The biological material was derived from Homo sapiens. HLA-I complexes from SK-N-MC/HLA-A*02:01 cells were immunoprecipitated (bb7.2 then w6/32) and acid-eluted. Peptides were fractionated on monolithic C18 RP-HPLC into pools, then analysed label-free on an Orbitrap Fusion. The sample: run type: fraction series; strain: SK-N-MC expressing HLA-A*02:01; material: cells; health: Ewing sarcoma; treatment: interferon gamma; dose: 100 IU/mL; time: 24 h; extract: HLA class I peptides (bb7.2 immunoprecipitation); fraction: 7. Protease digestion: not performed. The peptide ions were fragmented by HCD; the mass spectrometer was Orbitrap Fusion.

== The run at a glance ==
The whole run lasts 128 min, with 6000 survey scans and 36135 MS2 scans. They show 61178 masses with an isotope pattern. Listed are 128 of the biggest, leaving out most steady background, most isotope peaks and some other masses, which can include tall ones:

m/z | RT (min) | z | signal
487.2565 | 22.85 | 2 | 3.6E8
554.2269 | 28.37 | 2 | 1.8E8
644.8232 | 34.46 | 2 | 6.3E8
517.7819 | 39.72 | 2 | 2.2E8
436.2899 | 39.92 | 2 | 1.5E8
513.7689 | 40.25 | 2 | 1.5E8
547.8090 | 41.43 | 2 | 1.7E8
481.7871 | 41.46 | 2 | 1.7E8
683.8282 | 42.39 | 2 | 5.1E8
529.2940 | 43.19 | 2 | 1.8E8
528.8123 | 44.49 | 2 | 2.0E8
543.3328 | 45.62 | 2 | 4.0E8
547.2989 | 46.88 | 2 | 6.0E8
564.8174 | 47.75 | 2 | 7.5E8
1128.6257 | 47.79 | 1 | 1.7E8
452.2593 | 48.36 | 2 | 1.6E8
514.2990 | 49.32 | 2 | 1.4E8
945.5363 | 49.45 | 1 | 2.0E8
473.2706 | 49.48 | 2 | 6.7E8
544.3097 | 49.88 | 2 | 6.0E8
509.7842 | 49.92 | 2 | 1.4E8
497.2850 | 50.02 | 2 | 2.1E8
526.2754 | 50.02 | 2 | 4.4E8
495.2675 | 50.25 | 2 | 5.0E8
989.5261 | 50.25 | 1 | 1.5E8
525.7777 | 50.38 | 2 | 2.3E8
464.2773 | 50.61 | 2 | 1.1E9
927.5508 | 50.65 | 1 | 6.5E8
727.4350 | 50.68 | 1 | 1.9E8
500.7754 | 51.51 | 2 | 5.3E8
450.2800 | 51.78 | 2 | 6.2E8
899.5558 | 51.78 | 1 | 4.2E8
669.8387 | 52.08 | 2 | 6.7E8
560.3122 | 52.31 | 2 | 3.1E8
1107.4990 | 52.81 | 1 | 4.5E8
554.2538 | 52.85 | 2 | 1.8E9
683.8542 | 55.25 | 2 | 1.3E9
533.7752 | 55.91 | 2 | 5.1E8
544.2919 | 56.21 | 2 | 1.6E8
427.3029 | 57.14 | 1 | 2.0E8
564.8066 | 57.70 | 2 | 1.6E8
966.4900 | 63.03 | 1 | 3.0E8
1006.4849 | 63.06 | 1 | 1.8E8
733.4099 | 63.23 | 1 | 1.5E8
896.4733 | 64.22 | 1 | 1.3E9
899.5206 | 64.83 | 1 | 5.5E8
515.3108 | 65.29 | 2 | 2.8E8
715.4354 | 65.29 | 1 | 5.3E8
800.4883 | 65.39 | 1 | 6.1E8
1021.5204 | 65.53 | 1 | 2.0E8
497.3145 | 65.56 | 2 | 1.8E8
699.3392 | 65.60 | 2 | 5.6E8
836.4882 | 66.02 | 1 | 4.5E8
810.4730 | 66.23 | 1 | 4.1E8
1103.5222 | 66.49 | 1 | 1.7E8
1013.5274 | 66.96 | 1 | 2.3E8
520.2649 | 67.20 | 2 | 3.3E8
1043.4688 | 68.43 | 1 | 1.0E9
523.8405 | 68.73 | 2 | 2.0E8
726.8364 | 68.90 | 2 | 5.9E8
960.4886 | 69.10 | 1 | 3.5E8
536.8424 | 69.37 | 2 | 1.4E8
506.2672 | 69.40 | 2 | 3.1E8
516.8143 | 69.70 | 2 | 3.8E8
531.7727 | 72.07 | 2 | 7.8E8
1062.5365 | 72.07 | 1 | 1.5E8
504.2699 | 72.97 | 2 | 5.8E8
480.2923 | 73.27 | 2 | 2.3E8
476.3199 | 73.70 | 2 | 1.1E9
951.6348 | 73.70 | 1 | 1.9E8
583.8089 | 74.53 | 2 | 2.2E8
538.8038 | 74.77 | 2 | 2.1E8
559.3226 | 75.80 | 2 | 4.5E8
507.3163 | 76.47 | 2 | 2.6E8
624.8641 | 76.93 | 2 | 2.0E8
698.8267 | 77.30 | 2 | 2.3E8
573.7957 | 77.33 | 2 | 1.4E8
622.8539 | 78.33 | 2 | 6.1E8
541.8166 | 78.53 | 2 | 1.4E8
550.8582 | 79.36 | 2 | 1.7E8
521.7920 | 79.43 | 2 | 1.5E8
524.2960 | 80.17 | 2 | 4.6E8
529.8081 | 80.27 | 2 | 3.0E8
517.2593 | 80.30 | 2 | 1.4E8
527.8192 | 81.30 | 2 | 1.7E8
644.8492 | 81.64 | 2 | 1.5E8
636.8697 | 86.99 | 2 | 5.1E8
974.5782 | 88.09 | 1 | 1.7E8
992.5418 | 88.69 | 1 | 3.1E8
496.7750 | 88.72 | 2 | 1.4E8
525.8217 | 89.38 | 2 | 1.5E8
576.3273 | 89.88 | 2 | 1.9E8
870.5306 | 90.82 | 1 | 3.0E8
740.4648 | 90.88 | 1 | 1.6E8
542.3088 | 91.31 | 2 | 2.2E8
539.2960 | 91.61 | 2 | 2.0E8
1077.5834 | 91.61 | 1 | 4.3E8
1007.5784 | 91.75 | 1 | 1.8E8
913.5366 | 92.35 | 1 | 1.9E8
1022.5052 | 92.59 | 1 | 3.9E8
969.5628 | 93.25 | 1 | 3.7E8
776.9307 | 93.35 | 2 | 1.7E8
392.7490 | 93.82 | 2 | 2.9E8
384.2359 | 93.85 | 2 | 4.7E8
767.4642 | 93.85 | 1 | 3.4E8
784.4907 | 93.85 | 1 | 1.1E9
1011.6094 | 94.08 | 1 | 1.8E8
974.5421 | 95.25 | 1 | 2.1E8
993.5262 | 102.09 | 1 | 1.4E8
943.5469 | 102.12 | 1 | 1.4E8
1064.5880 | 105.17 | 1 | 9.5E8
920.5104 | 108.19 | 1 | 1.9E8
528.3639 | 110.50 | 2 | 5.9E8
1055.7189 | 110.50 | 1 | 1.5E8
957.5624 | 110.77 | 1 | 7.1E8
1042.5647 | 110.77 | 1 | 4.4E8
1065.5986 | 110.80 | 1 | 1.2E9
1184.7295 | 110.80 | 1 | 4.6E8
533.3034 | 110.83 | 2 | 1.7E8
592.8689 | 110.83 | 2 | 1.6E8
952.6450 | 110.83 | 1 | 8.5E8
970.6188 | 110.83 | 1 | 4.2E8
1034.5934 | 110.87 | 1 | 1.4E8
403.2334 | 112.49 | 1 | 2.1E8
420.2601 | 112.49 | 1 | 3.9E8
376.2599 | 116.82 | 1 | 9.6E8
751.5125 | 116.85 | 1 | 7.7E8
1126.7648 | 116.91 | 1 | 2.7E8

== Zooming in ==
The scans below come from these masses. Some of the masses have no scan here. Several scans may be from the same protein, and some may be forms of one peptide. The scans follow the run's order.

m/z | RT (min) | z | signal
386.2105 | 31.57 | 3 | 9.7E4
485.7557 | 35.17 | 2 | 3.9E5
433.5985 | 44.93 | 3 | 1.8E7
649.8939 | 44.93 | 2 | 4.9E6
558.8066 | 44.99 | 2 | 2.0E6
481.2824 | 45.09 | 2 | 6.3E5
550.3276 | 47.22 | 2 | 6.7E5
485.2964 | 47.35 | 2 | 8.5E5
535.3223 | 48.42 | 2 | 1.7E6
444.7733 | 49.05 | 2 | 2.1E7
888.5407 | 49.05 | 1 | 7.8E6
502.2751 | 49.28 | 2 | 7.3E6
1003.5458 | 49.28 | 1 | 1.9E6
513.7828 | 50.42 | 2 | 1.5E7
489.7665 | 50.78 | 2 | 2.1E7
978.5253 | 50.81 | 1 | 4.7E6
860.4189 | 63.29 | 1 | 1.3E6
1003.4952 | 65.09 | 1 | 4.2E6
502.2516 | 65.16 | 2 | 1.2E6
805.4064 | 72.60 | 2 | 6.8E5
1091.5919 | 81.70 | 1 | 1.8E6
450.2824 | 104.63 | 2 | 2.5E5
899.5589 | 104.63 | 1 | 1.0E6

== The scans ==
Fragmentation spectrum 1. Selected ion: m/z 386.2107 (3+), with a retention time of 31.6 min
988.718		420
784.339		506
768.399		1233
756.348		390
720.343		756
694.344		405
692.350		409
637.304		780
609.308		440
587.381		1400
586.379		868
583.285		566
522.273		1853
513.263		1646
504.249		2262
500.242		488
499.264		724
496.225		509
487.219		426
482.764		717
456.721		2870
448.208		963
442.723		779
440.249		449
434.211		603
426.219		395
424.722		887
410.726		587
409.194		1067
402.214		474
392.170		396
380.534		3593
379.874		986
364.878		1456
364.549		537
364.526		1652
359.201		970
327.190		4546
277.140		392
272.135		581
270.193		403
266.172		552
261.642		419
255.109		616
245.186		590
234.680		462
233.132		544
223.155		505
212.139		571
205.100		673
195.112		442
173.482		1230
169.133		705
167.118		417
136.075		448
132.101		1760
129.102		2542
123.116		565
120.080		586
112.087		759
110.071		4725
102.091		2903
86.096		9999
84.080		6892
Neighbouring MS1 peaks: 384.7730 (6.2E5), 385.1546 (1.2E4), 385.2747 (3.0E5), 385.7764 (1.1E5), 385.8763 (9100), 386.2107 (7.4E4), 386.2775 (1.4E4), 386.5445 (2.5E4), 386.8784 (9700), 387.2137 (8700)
Ions assigned:
132.101	y1 +L
245.186	y2 +I
327.190	y5^2 +DRH
768.399	y6 +D
195.112	b3^2 +KM[Oxidation]I
504.249	b4 +D
456.721	b7^2 +DRH
513.263	b8^2 +I
212.139	b2-CH4SO
440.249	b4-CH4SO
487.219	b4-NH3
448.208	b7-NH3^2
364.878	prec-CH4SO^3
380.534	prec-NH3^3
272.135	DR internal
409.194	DRH internal
500.242	IDDR internal
84.080	imm K-NH3
86.096	imm L/I
110.071	imm H
112.087	imm R-NH3
Proposed sequence: KM[Oxidation]IDDRHIL (95%)
From: Ankyrin repeat domain-containing protein 12 (ANKRD12, Q6UB98)

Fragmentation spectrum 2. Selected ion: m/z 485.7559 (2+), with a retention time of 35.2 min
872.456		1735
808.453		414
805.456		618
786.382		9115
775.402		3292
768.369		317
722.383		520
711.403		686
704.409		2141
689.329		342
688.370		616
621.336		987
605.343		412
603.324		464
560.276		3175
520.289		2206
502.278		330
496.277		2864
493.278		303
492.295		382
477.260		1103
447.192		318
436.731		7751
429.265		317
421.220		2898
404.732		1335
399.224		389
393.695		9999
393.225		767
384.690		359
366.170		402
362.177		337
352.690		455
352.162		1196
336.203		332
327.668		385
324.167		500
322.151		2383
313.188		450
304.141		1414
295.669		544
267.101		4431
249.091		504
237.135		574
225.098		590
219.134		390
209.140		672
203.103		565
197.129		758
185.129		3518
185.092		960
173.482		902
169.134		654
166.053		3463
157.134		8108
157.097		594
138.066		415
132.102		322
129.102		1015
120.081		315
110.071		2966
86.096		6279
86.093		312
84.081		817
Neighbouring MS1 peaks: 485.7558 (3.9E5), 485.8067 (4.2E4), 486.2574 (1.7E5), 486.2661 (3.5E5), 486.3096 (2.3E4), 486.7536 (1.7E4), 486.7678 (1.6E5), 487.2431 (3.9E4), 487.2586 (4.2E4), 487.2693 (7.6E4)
Ions assigned:
166.053	y1 +M[Oxidation]
267.101	y2 +T
366.170	y3 +V
689.329	y6 +SHV
786.382	y7 +P
393.695	y7^2
185.129	b2 +AL
605.343	b6
704.409	b7 +V
805.456	b8 +T
203.103	y2-CH4SO
249.091	y2-H2O
722.383	y7-CH4SO
768.369	y7-H2O
384.690	y7-H2O^2
157.134	a2
157.097	PS-CO internal
185.092	PS internal
209.140	HV-CO internal
225.098	SH internal
237.135	HV internal
304.141	PSH-H2O internal
322.151	PSH internal
324.167	SHV internal
336.203	HVV internal
421.220	PSHV internal
520.289	PSHVV internal
621.336	PSHVVT internal
86.096	imm L/I
110.071	imm H
Proposed sequence: ALPSHVVTM[Oxidation] (99%)
From: Citrate synthase, mitochondrial (CS, O75390)

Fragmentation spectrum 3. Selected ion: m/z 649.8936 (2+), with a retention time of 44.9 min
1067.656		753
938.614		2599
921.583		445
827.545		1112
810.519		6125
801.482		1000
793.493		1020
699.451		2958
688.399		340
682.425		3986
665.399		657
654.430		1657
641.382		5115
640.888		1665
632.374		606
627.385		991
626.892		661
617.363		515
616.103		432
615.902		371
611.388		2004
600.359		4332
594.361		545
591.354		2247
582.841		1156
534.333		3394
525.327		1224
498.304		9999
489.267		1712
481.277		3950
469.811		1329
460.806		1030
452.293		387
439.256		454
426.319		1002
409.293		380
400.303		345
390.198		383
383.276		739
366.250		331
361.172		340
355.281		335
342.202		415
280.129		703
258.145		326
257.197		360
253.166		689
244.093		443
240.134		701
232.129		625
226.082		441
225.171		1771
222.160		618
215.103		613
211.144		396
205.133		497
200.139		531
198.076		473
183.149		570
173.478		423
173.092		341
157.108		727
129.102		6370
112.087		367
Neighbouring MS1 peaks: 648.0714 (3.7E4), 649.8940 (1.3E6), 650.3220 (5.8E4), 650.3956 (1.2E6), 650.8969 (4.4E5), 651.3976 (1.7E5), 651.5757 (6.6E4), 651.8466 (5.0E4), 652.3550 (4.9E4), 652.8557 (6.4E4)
Ions assigned:
232.129	y2 +NV
361.172	y3 +E
489.267	y4 +K
617.363	y5 +K
688.399	y6 +A
801.482	y7 +I
383.276	b3 +RLL
498.304	b4 +D
611.388	b5 +I
682.425	b6 +A
810.519	b7 +K
938.614	b8 +K
469.811	b8^2
1067.656	b9 +E
534.333	b9^2
591.354	b10^2 +N
215.103	y2-NH3
253.166	b2-NH3
366.250	b3-NH3
481.277	b4-NH3
594.361	b5-NH3
665.399	b6-NH3
793.493	b7-NH3
921.583	b8-NH3
460.806	b8-H2O^2
525.327	b9-H2O^2
582.841	b10-NH3^2
355.281	a3
654.430	a6
640.888	prec-H2O^2
641.382	prec-NH3^2
200.139	AK internal
226.082	EN-H2O internal
240.134	KE-H2O internal
244.093	EN internal
257.197	KK internal
258.145	KE internal
342.202	LLD internal
112.087	imm R-NH3
Proposed sequence: RLLDIAKKENV (99%)
From: Replication factor C subunit 4 (RFC4, P35249)

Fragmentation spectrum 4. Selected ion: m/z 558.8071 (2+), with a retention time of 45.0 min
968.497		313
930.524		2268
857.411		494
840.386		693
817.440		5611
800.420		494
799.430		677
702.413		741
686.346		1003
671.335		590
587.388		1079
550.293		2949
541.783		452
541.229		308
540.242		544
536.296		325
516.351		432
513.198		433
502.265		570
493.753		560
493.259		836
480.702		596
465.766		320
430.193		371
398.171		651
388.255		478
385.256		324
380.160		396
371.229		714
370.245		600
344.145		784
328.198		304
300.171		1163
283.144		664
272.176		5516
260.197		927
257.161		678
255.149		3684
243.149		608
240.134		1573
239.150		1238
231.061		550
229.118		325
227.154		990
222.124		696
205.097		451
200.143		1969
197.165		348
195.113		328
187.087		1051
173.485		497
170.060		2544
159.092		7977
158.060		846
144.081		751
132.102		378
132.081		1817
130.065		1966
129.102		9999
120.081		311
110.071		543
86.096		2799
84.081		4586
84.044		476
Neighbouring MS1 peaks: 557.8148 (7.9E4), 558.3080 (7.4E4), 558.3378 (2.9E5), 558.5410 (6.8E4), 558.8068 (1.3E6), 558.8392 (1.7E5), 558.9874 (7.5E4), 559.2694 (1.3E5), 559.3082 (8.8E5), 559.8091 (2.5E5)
Ions assigned:
132.102	y1 +L
260.197	y2 +K
388.255	y3 +Q
516.351	y4 +K
587.388	y5 +A
702.413	y6 +D
817.440	y7 +D
930.524	y8 +L
465.766	y8^2
300.171	b2 +WL
857.411	b7
493.259	b8^2 +K
370.245	y3-H2O
371.229	y3-NH3
799.430	y7-H2O
800.420	y7-NH3
840.386	b7-NH3
272.176	a2
550.293	prec-NH3^2
229.118	LD internal
231.061	DD internal
257.161	KQ internal
328.198	AKQ internal
344.145	LDD internal
385.256	KQK internal
430.193	DDAK internal
84.044	imm Q-NH3
84.081	imm K-NH3
86.096	imm L/I
159.092	imm W
Proposed sequence: WLDDAKQKL (99%)
From: Liprin-alpha-3 (PPFIA3, O75145)

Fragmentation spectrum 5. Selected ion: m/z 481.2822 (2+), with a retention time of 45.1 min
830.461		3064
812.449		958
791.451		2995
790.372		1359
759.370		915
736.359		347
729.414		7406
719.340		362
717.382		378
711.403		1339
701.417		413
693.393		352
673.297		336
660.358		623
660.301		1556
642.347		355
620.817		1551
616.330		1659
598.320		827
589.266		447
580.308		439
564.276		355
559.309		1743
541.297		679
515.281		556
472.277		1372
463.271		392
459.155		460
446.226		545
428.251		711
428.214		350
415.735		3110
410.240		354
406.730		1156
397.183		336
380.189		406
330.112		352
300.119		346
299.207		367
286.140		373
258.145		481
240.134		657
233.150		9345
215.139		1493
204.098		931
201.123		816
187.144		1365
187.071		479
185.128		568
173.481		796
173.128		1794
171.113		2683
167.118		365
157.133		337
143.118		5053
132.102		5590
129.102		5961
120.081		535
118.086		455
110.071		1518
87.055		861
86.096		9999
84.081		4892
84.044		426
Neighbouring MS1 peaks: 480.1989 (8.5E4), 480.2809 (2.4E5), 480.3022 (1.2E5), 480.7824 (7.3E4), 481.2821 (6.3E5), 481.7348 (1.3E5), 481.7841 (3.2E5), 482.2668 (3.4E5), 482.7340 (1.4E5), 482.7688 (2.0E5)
Ions assigned:
132.102	y1 +L
233.150	y2 +T
791.451	y7
171.113	b2 +AV
299.207	b3 +K
428.251	b4 +E
515.281	b5 +S
258.145	b5^2
616.330	b6 +T
729.414	b7 +I
830.461	b8 +T
415.735	b8^2
215.139	y2-H2O
410.240	b4-H2O
598.320	b6-H2O
711.403	b7-H2O
812.449	b8-H2O
406.730	b8-H2O^2
143.118	a2
701.417	a7
472.277	prec-H2O^2
446.226	KEST internal
84.044	imm E-H2O
84.081	imm K-NH3
86.096	imm L/I
Proposed sequence: AVKESTITL (99%)
From: Oligoribonuclease, mitochondrial (REXO2, Q9Y3B8)

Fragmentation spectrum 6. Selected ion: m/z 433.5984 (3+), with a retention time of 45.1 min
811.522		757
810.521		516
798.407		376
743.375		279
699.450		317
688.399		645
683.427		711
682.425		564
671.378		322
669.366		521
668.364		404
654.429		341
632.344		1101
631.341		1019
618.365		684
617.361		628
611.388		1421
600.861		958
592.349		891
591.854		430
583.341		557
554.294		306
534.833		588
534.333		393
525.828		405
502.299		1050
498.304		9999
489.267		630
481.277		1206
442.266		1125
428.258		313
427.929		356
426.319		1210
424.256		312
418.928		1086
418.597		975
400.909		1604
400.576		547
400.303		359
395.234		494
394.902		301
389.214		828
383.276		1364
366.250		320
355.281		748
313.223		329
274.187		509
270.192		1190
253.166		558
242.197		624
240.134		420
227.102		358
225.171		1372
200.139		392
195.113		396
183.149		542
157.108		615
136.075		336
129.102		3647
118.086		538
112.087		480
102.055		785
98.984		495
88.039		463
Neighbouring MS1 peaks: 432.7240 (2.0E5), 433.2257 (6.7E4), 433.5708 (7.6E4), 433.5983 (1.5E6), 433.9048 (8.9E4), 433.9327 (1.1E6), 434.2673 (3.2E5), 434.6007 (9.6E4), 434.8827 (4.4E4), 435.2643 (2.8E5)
The same neutral mass as scan 3, in a different charge state and at about the same time. The peaks in common include that scan's b4, b5, b6, b7, b9^2, y4, y5 and y6.
Ions assigned:
118.086	y1 +V
489.267	y4 +KEN
617.361	y5 +K
688.399	y6 +A
270.192	b2 +RL
383.276	b3 +L
498.304	b4 +D
611.388	b5 +I
682.425	b6 +A
810.521	b7 +K
534.333	b9^2 +KE
671.378	y6-NH3
253.166	b2-NH3
366.250	b3-NH3
481.277	b4-NH3
242.197	a2
355.281	a3
654.429	a6
200.139	AK internal
313.223	IAK internal
88.039	imm D
102.055	imm E
112.087	imm R-NH3
Proposed sequence: RLLDIAKKENV (99%)
From: Replication factor C subunit 4 (RFC4, P35249)

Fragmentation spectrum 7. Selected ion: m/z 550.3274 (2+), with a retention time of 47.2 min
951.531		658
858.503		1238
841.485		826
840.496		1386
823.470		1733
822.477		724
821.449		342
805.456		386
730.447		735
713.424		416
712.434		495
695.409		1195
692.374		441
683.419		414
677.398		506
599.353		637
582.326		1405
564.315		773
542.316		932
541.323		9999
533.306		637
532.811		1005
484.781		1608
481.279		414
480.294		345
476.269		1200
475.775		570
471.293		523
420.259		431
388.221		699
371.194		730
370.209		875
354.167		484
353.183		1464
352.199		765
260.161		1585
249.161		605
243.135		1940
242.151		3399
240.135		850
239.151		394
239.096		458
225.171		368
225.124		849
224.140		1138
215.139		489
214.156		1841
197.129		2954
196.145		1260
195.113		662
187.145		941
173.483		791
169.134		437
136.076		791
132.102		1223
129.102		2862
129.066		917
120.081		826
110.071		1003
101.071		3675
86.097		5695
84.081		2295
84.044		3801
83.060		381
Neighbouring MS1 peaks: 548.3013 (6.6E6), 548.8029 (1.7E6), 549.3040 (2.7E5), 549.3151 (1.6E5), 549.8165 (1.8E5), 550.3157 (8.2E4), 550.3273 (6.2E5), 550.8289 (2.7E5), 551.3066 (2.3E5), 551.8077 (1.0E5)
Ions assigned:
132.102	y1 +L
260.161	y2 +Q
388.221	y3 +Q
730.447	y6 +KTL
858.503	y7 +Q
242.151	b2 +QL
370.209	b3 +Q
599.353	b5 +KT
712.434	b6 +L
840.496	b7 +Q
484.781	b8^2 +Q
243.135	y2-NH3
371.194	y3-NH3
713.424	y6-NH3
841.485	y7-NH3
224.140	b2-H2O
225.124	b2-NH3
352.199	b3-H2O
353.183	b3-NH3
480.294	b4-H2O
481.279	b4-NH3
582.326	b5-NH3
695.409	b6-NH3
822.477	b7-H2O
823.470	b7-NH3
951.531	b8-NH3
475.775	b8-H2O^2
476.269	b8-NH3^2
101.071	a1
214.156	a2
541.323	prec-H2O^2
187.145	TL-CO internal
197.129	TL-H2O internal
215.139	TL internal
471.293	LQKT internal
84.044	imm Q-NH3
84.081	imm K-NH3
86.097	imm L/I
Proposed sequence: QLQKTLQQL (99%)
From: Cingulin (CGN, Q9P2M7)

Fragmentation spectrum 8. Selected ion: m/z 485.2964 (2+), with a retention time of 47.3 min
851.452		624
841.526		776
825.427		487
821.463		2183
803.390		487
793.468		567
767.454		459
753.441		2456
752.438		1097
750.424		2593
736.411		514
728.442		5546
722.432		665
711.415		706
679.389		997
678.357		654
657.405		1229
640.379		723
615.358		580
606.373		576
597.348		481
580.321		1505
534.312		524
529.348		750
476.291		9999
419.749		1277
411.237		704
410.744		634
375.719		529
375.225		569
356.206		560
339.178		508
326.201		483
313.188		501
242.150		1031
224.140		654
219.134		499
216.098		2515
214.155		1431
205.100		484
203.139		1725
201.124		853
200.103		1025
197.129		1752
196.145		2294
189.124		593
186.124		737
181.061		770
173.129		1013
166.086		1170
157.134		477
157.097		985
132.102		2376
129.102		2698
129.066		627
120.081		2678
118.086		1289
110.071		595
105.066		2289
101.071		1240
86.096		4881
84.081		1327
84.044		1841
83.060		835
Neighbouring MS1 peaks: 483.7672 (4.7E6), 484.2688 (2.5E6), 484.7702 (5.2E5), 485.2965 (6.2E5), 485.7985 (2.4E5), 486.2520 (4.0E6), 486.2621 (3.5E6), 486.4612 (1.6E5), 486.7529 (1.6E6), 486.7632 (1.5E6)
Ions assigned:
132.102	y1 +L
203.139	y2 +A
529.348	y5 +RVA
657.405	y6 +Q
728.442	y7 +A
841.526	y8 +L
242.150	b2 +QL
313.188	b3 +A
597.348	b5 +QR
767.454	b7 +VA
419.749	b8^2 +A
640.379	y6-NH3
711.415	y7-NH3
224.140	b2-H2O
580.321	b5-NH3
679.389	b6-NH3
750.424	b7-NH3
375.225	b7-H2O^2
375.719	b7-NH3^2
821.463	b8-NH3
410.744	b8-H2O^2
411.237	b8-NH3^2
101.071	a1
214.155	a2
476.291	prec-H2O^2
200.103	AQ internal
356.206	AQR internal
84.044	imm Q-NH3
86.096	imm L/I
Proposed sequence: QLAQRVAAL (99%)
From: Liprin-alpha-3 (PPFIA3, O75145)

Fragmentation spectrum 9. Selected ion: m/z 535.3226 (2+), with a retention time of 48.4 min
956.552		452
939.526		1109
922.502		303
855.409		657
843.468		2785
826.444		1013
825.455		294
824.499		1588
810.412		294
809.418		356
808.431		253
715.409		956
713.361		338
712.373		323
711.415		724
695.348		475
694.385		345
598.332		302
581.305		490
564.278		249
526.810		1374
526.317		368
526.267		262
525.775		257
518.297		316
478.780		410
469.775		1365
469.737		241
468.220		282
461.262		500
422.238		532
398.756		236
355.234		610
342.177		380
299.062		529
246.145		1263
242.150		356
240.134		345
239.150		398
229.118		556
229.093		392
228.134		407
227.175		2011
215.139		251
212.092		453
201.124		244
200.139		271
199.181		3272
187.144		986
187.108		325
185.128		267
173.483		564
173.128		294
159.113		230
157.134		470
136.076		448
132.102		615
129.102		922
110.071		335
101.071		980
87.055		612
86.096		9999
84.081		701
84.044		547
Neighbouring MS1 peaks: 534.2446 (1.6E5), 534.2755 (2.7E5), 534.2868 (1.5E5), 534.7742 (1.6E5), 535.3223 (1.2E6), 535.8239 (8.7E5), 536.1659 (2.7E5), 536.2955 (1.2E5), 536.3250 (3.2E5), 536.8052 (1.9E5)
Ions assigned:
132.102	y1 +L
246.145	y2 +N
715.409	y6
843.468	y7 +Q
422.238	y7^2
956.552	y8 +L
478.780	y8^2
227.175	b2 +IL
355.234	b3 +Q
711.415	b6 +KNN
824.499	b7 +L
469.775	b8^2 +N
228.134	y2-H2O
229.118	y2-NH3
826.444	y7-NH3
939.526	y8-NH3
694.385	b6-NH3
461.262	b8-NH3^2
199.181	a2
526.317	prec-H2O^2
526.810	prec-NH3^2
229.093	NN internal
242.150	LQ internal
342.177	NNL internal
84.044	imm Q-NH3
84.081	imm K-NH3
86.096	imm L/I
87.055	imm N
101.071	imm Q
Proposed sequence: ILQKNNLNL (99%)
From: Alanyl-tRNA editing protein Aarsd1 (AARSD1, Q9BTE6)

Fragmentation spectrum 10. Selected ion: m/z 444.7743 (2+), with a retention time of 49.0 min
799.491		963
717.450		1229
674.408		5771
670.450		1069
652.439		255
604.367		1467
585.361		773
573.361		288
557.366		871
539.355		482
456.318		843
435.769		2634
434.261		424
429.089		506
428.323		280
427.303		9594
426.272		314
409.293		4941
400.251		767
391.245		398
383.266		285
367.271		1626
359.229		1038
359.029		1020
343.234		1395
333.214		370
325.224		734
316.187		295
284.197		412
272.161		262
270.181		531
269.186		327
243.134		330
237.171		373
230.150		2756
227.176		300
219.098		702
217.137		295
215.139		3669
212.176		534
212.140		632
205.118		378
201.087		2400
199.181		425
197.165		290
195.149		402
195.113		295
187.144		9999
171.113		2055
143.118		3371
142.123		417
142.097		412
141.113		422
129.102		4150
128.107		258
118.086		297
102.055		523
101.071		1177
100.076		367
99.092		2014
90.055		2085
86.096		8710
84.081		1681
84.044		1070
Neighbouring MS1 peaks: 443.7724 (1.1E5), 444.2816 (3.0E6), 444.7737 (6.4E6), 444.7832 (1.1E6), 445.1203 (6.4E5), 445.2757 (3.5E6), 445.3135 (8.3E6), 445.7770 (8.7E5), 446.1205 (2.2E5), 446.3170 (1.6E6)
Ions assigned:
90.055	y1 +A
219.098	y2 +E
573.361	y5 +KII
674.408	y6 +T
215.139	b2 +TL
316.187	b3 +T
557.366	b5 +KI
670.450	b6 +I
799.491	b7 +E
400.251	b7^2
201.087	y2-H2O
426.272	b4-H2O
539.355	b5-H2O
270.181	b5-H2O^2
652.439	b6-H2O
391.245	b7-H2O^2
187.144	a2
435.769	prec-H2O^2
199.181	II-CO internal
212.140	TK-H2O internal
227.176	II internal
230.150	TK internal
243.134	IE internal
325.224	LTK-H2O internal
343.234	LTK internal
456.318	LTKI internal
84.044	imm E-H2O
84.081	imm K-NH3
86.096	imm L/I
102.055	imm E
Proposed sequence: TLTKIIEA (98%)
From: Proteasome subunit beta type-1 (PSMB1, P20618)

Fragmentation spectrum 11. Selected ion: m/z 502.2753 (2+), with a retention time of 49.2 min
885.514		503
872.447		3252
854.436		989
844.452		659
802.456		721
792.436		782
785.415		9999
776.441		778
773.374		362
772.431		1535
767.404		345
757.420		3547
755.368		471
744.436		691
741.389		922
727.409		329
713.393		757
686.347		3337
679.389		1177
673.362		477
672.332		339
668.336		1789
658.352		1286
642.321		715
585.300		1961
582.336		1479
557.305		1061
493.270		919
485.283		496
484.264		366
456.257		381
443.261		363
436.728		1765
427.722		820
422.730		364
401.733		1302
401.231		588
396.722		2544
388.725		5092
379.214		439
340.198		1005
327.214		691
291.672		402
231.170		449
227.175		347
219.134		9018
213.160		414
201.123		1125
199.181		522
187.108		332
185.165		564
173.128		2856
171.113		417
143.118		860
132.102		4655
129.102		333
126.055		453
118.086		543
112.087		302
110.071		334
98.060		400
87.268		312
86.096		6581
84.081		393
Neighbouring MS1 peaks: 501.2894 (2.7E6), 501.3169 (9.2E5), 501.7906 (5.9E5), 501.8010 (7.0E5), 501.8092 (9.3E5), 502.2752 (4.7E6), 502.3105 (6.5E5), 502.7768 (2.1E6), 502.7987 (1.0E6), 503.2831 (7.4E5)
Ions assigned:
132.102	y1 +L
219.134	y2 +S
171.113	b2 +GI
327.214	b3 +R
456.257	b4 +E
585.300	b5 +E
686.347	b6 +T
785.415	b7 +V
872.447	b8 +S
436.728	b8^2
201.123	y2-H2O
668.336	b6-H2O
767.404	b7-H2O
854.436	b8-H2O
427.722	b8-H2O^2
143.118	a2
557.305	a5
658.352	a6
757.420	a7
844.452	a8
493.270	prec-H2O^2
187.108	VS internal
86.096	imm L/I
112.087	imm R-NH3
Proposed sequence: GIREETVSL (99%)
From: Proteasome subunit beta type-1 (PSMB1, P20618)

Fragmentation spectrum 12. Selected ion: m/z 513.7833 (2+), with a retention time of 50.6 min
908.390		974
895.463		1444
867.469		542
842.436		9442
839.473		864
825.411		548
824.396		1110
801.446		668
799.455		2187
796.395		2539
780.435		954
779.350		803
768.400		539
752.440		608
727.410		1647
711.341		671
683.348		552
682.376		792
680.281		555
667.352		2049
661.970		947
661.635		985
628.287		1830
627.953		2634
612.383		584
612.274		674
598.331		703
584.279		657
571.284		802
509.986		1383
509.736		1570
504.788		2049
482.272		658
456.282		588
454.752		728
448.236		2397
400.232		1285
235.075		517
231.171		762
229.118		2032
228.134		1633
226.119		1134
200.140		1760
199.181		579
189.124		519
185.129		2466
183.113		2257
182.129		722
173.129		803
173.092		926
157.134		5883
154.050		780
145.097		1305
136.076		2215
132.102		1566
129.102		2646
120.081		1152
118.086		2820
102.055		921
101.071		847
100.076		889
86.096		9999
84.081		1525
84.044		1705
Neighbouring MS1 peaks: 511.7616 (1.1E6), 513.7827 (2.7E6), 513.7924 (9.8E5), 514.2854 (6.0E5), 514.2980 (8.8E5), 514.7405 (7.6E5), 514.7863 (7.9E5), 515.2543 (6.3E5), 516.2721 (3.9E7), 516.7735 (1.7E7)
Ions assigned:
132.102	y1 +L
231.171	y2 +V
456.282	y4 +PQ
612.383	y5 +R
727.410	y6 +D
842.436	y7 +D
185.129	b2 +AL
571.284	b5 +DDR
796.395	b7 +PQ
895.463	b8 +V
448.236	b8^2
825.411	y7-NH3
157.134	a2
768.400	a7
867.469	a8
200.140	QV-CO internal
226.119	PQ internal
228.134	QV internal
229.118	LD internal
84.044	imm Q-NH3
86.096	imm L/I
101.071	imm Q
Proposed sequence: ALDDRPQVL (99%)
From: Zinc finger and BTB domain-containing protein 21 (ZBTB21, Q9ULJ3)

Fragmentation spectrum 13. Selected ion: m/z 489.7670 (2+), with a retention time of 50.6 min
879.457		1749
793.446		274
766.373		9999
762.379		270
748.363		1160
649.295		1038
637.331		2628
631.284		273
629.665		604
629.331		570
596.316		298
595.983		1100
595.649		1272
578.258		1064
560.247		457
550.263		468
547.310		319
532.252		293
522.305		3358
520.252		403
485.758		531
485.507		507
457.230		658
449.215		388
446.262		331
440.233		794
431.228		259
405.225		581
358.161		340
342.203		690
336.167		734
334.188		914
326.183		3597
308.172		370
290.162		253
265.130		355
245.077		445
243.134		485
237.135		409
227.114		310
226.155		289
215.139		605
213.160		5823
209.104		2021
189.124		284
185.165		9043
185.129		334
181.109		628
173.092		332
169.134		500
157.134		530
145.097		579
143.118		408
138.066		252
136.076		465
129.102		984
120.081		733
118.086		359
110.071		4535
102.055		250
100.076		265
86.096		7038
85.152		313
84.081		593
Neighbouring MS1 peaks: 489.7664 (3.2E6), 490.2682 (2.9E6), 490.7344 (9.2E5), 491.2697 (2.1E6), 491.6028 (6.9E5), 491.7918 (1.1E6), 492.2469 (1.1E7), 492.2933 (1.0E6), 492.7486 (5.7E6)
Ions assigned:
118.086	y1 +V
189.124	y2 +A
326.183	y3 +H
522.305	y5 +PV
637.331	y6 +D
766.373	y7 +E
879.457	y8 +L
440.233	y8^2
213.160	b2 +VL
342.203	b3 +E
457.230	b4 +D
431.228	b8^2
100.076	y1-H2O
308.172	y3-H2O
748.363	y7-H2O
185.165	a2
181.109	HA-CO internal
209.104	HA internal
215.139	LE-CO internal
237.135	VH internal
243.134	LE internal
245.077	ED internal
334.188	PVH internal
358.161	LED internal
405.225	PVHA internal
449.215	DPVH internal
86.096	imm L/I
102.055	imm E
110.071	imm H
Proposed sequence: VLEDPVHAV (99%)
From: Protein transport protein Sec61 subunit alpha isoform 1 (SEC61A1, P61619)

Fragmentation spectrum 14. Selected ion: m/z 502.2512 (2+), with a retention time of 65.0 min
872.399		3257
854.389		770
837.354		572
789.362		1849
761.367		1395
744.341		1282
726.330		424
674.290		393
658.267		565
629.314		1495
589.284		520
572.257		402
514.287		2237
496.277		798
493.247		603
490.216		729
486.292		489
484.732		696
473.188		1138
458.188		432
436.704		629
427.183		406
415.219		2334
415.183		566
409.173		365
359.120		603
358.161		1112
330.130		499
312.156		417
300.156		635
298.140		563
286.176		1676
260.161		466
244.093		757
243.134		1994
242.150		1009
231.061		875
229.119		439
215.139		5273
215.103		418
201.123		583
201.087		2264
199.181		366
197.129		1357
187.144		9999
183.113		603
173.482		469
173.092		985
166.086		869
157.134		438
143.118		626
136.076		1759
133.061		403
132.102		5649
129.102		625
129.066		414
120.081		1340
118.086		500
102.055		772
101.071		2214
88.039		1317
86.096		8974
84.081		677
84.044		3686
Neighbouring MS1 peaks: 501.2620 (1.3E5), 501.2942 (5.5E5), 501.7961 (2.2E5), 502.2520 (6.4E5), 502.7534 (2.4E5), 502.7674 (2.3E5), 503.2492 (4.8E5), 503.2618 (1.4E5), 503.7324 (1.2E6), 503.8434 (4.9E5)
Ions assigned:
132.102	y1 +L
260.161	y2 +Q
490.216	y4 +DD
589.284	y5 +V
789.362	y7 +AE
215.139	b2 +TL
286.176	b3 +A
415.219	b4 +E
514.287	b5 +V
629.314	b6 +D
744.341	b7 +D
872.399	b8 +Q
242.150	y2-H2O
243.134	y2-NH3
358.161	y3-NH3
473.188	y4-NH3
572.257	y5-NH3
197.129	b2-H2O
496.277	b5-H2O
726.330	b7-H2O
854.389	b8-H2O
187.144	a2
486.292	a5
493.247	prec-H2O^2
173.092	AE-CO internal
201.087	AE internal
201.123	EV-CO internal
215.103	VD internal
229.119	EV internal
231.061	DD internal
244.093	DQ internal
300.156	AEV internal
330.130	VDD internal
359.120	DDQ internal
415.183	AEVD internal
458.188	VDDQ internal
84.044	imm E-H2O
86.096	imm L/I
88.039	imm D
101.071	imm Q
102.055	imm E
Proposed sequence: TLAEVDDQL (99%)
From: Nuclear pore complex protein Nup133 (NUP133, Q8WUM0)

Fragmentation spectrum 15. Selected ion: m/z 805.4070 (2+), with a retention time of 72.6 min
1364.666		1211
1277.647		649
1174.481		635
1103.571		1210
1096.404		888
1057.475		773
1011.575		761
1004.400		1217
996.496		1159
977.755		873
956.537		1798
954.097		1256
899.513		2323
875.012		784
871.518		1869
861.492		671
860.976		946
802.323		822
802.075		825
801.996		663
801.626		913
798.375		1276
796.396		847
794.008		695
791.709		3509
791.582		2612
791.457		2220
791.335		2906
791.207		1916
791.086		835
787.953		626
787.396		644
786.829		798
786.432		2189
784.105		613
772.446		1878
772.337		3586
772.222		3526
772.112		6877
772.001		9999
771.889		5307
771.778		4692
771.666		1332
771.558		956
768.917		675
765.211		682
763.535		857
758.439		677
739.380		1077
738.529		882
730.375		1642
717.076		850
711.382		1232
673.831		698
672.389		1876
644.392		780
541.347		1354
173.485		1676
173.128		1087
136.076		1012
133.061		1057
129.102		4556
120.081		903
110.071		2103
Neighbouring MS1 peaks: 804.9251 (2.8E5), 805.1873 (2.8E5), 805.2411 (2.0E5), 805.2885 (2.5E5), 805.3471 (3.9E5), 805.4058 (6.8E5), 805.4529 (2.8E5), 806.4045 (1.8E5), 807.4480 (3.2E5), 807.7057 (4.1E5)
Ions assigned:
133.061	y1 +N
541.347	b5
672.389	b6 +M
786.432	b7 +N
899.513	b8 +L
956.537	b9 +G
1103.571	b10 +M[Oxidation]
1277.647	b12 +SS
1364.666	b13 +S
739.380	b14^2 +L
673.831	b13-H2O^2
730.375	b14-H2O^2
644.392	a6
758.439	a7
871.518	a8
796.396	prec-H2O^2
Proposed sequence: RLASLMNLGM[Oxidation]SSSLN (99%)
From: Matrin-3 (MATR3, P43243)

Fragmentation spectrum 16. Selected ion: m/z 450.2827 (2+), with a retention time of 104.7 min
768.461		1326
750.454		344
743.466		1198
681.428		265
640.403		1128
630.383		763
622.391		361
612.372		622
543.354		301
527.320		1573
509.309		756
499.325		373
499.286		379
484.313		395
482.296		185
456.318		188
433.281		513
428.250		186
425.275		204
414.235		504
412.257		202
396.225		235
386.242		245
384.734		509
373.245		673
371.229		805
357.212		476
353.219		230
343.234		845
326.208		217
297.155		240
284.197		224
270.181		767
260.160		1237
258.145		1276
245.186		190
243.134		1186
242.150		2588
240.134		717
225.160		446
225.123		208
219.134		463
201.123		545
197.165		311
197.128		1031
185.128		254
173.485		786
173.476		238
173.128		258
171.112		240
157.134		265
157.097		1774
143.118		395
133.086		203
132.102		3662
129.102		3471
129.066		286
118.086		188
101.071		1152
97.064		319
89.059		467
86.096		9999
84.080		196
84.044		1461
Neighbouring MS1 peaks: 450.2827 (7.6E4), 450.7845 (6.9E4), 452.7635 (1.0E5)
Ions assigned:
132.102	y1 +I
260.160	y2 +Q
373.245	y3 +I
543.354	y5 +GL
630.383	y6 +S
743.466	y7 +L
157.097	b2 +GV
270.181	b3 +L
357.212	b4 +S
414.235	b5 +G
527.320	b6 +L
640.403	b7 +I
768.461	b8 +Q
242.150	y2-H2O
243.134	y2-NH3
612.372	y6-H2O
396.225	b5-H2O
509.309	b6-H2O
622.391	b7-H2O
750.454	b8-H2O
129.102	a2
386.242	a5
499.325	a6
143.118	GL-CO internal
171.112	GL internal
173.128	LS-CO internal
201.123	LS internal
240.134	LSG-H2O internal
258.145	LSG internal
284.197	GLI internal
371.229	LSGL internal
412.257	GLIQ internal
84.044	imm Q-NH3
86.096	imm L/I
101.071	imm Q
Proposed sequence: GVLSGLIQI (99%)
From: Protein SAAL1 (SAAL1, Q96ER3)

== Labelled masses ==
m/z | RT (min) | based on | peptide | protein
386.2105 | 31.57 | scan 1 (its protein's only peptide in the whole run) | KM[Oxidation]IDDRHIL | ANKRD12 (rests on one peptide)
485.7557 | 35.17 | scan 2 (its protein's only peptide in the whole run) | ALPSHVVTM[Oxidation] | CS (rests on one peptide)
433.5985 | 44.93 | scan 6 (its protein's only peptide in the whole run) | RLLDIAKKENV | RFC4 (rests on one peptide)
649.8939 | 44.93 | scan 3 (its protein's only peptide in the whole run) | RLLDIAKKENV | RFC4 (rests on one peptide)
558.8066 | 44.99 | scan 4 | WLDDAKQKL | PPFIA3
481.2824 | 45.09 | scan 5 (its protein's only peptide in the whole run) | AVKESTITL | REXO2 (rests on one peptide)
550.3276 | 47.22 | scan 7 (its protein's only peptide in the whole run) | QLQKTLQQL | CGN (rests on one peptide)
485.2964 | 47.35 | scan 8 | QLAQRVAAL | PPFIA3
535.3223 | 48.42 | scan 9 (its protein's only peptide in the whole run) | ILQKNNLNL | AARSD1 (rests on one peptide)
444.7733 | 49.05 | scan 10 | TLTKIIEA | PSMB1
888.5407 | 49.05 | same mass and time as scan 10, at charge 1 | TLTKIIEA | PSMB1
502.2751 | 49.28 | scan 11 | GIREETVSL | PSMB1
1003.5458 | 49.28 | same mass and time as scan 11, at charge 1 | GIREETVSL | PSMB1
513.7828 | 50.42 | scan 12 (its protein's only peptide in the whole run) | ALDDRPQVL | ZBTB21 (rests on one peptide)
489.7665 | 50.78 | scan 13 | VLEDPVHAV | SEC61A1
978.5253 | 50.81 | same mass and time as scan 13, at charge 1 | VLEDPVHAV | SEC61A1
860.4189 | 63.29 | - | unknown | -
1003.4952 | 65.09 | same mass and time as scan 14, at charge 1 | TLAEVDDQL | NUP133
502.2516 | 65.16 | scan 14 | TLAEVDDQL | NUP133
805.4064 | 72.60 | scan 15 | RLASLMNLGM[Oxidation]SSSLN | MATR3
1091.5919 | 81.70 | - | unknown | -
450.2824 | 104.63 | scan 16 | GVLSGLIQI | SAAL1
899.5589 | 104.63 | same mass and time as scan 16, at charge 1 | GVLSGLIQI | SAAL1

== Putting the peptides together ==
- Scans 4 and 8: 2 peptides of Liprin-alpha-3 (PPFIA3, O75145). These scans cover residues 353-361 and 377-385 of its 1194 residues.
- Scans 10 and 11: 2 peptides of Proteasome subunit beta type-1 (PSMB1, P20618). These scans cover residues 91-98 and 230-238 of its 241 residues.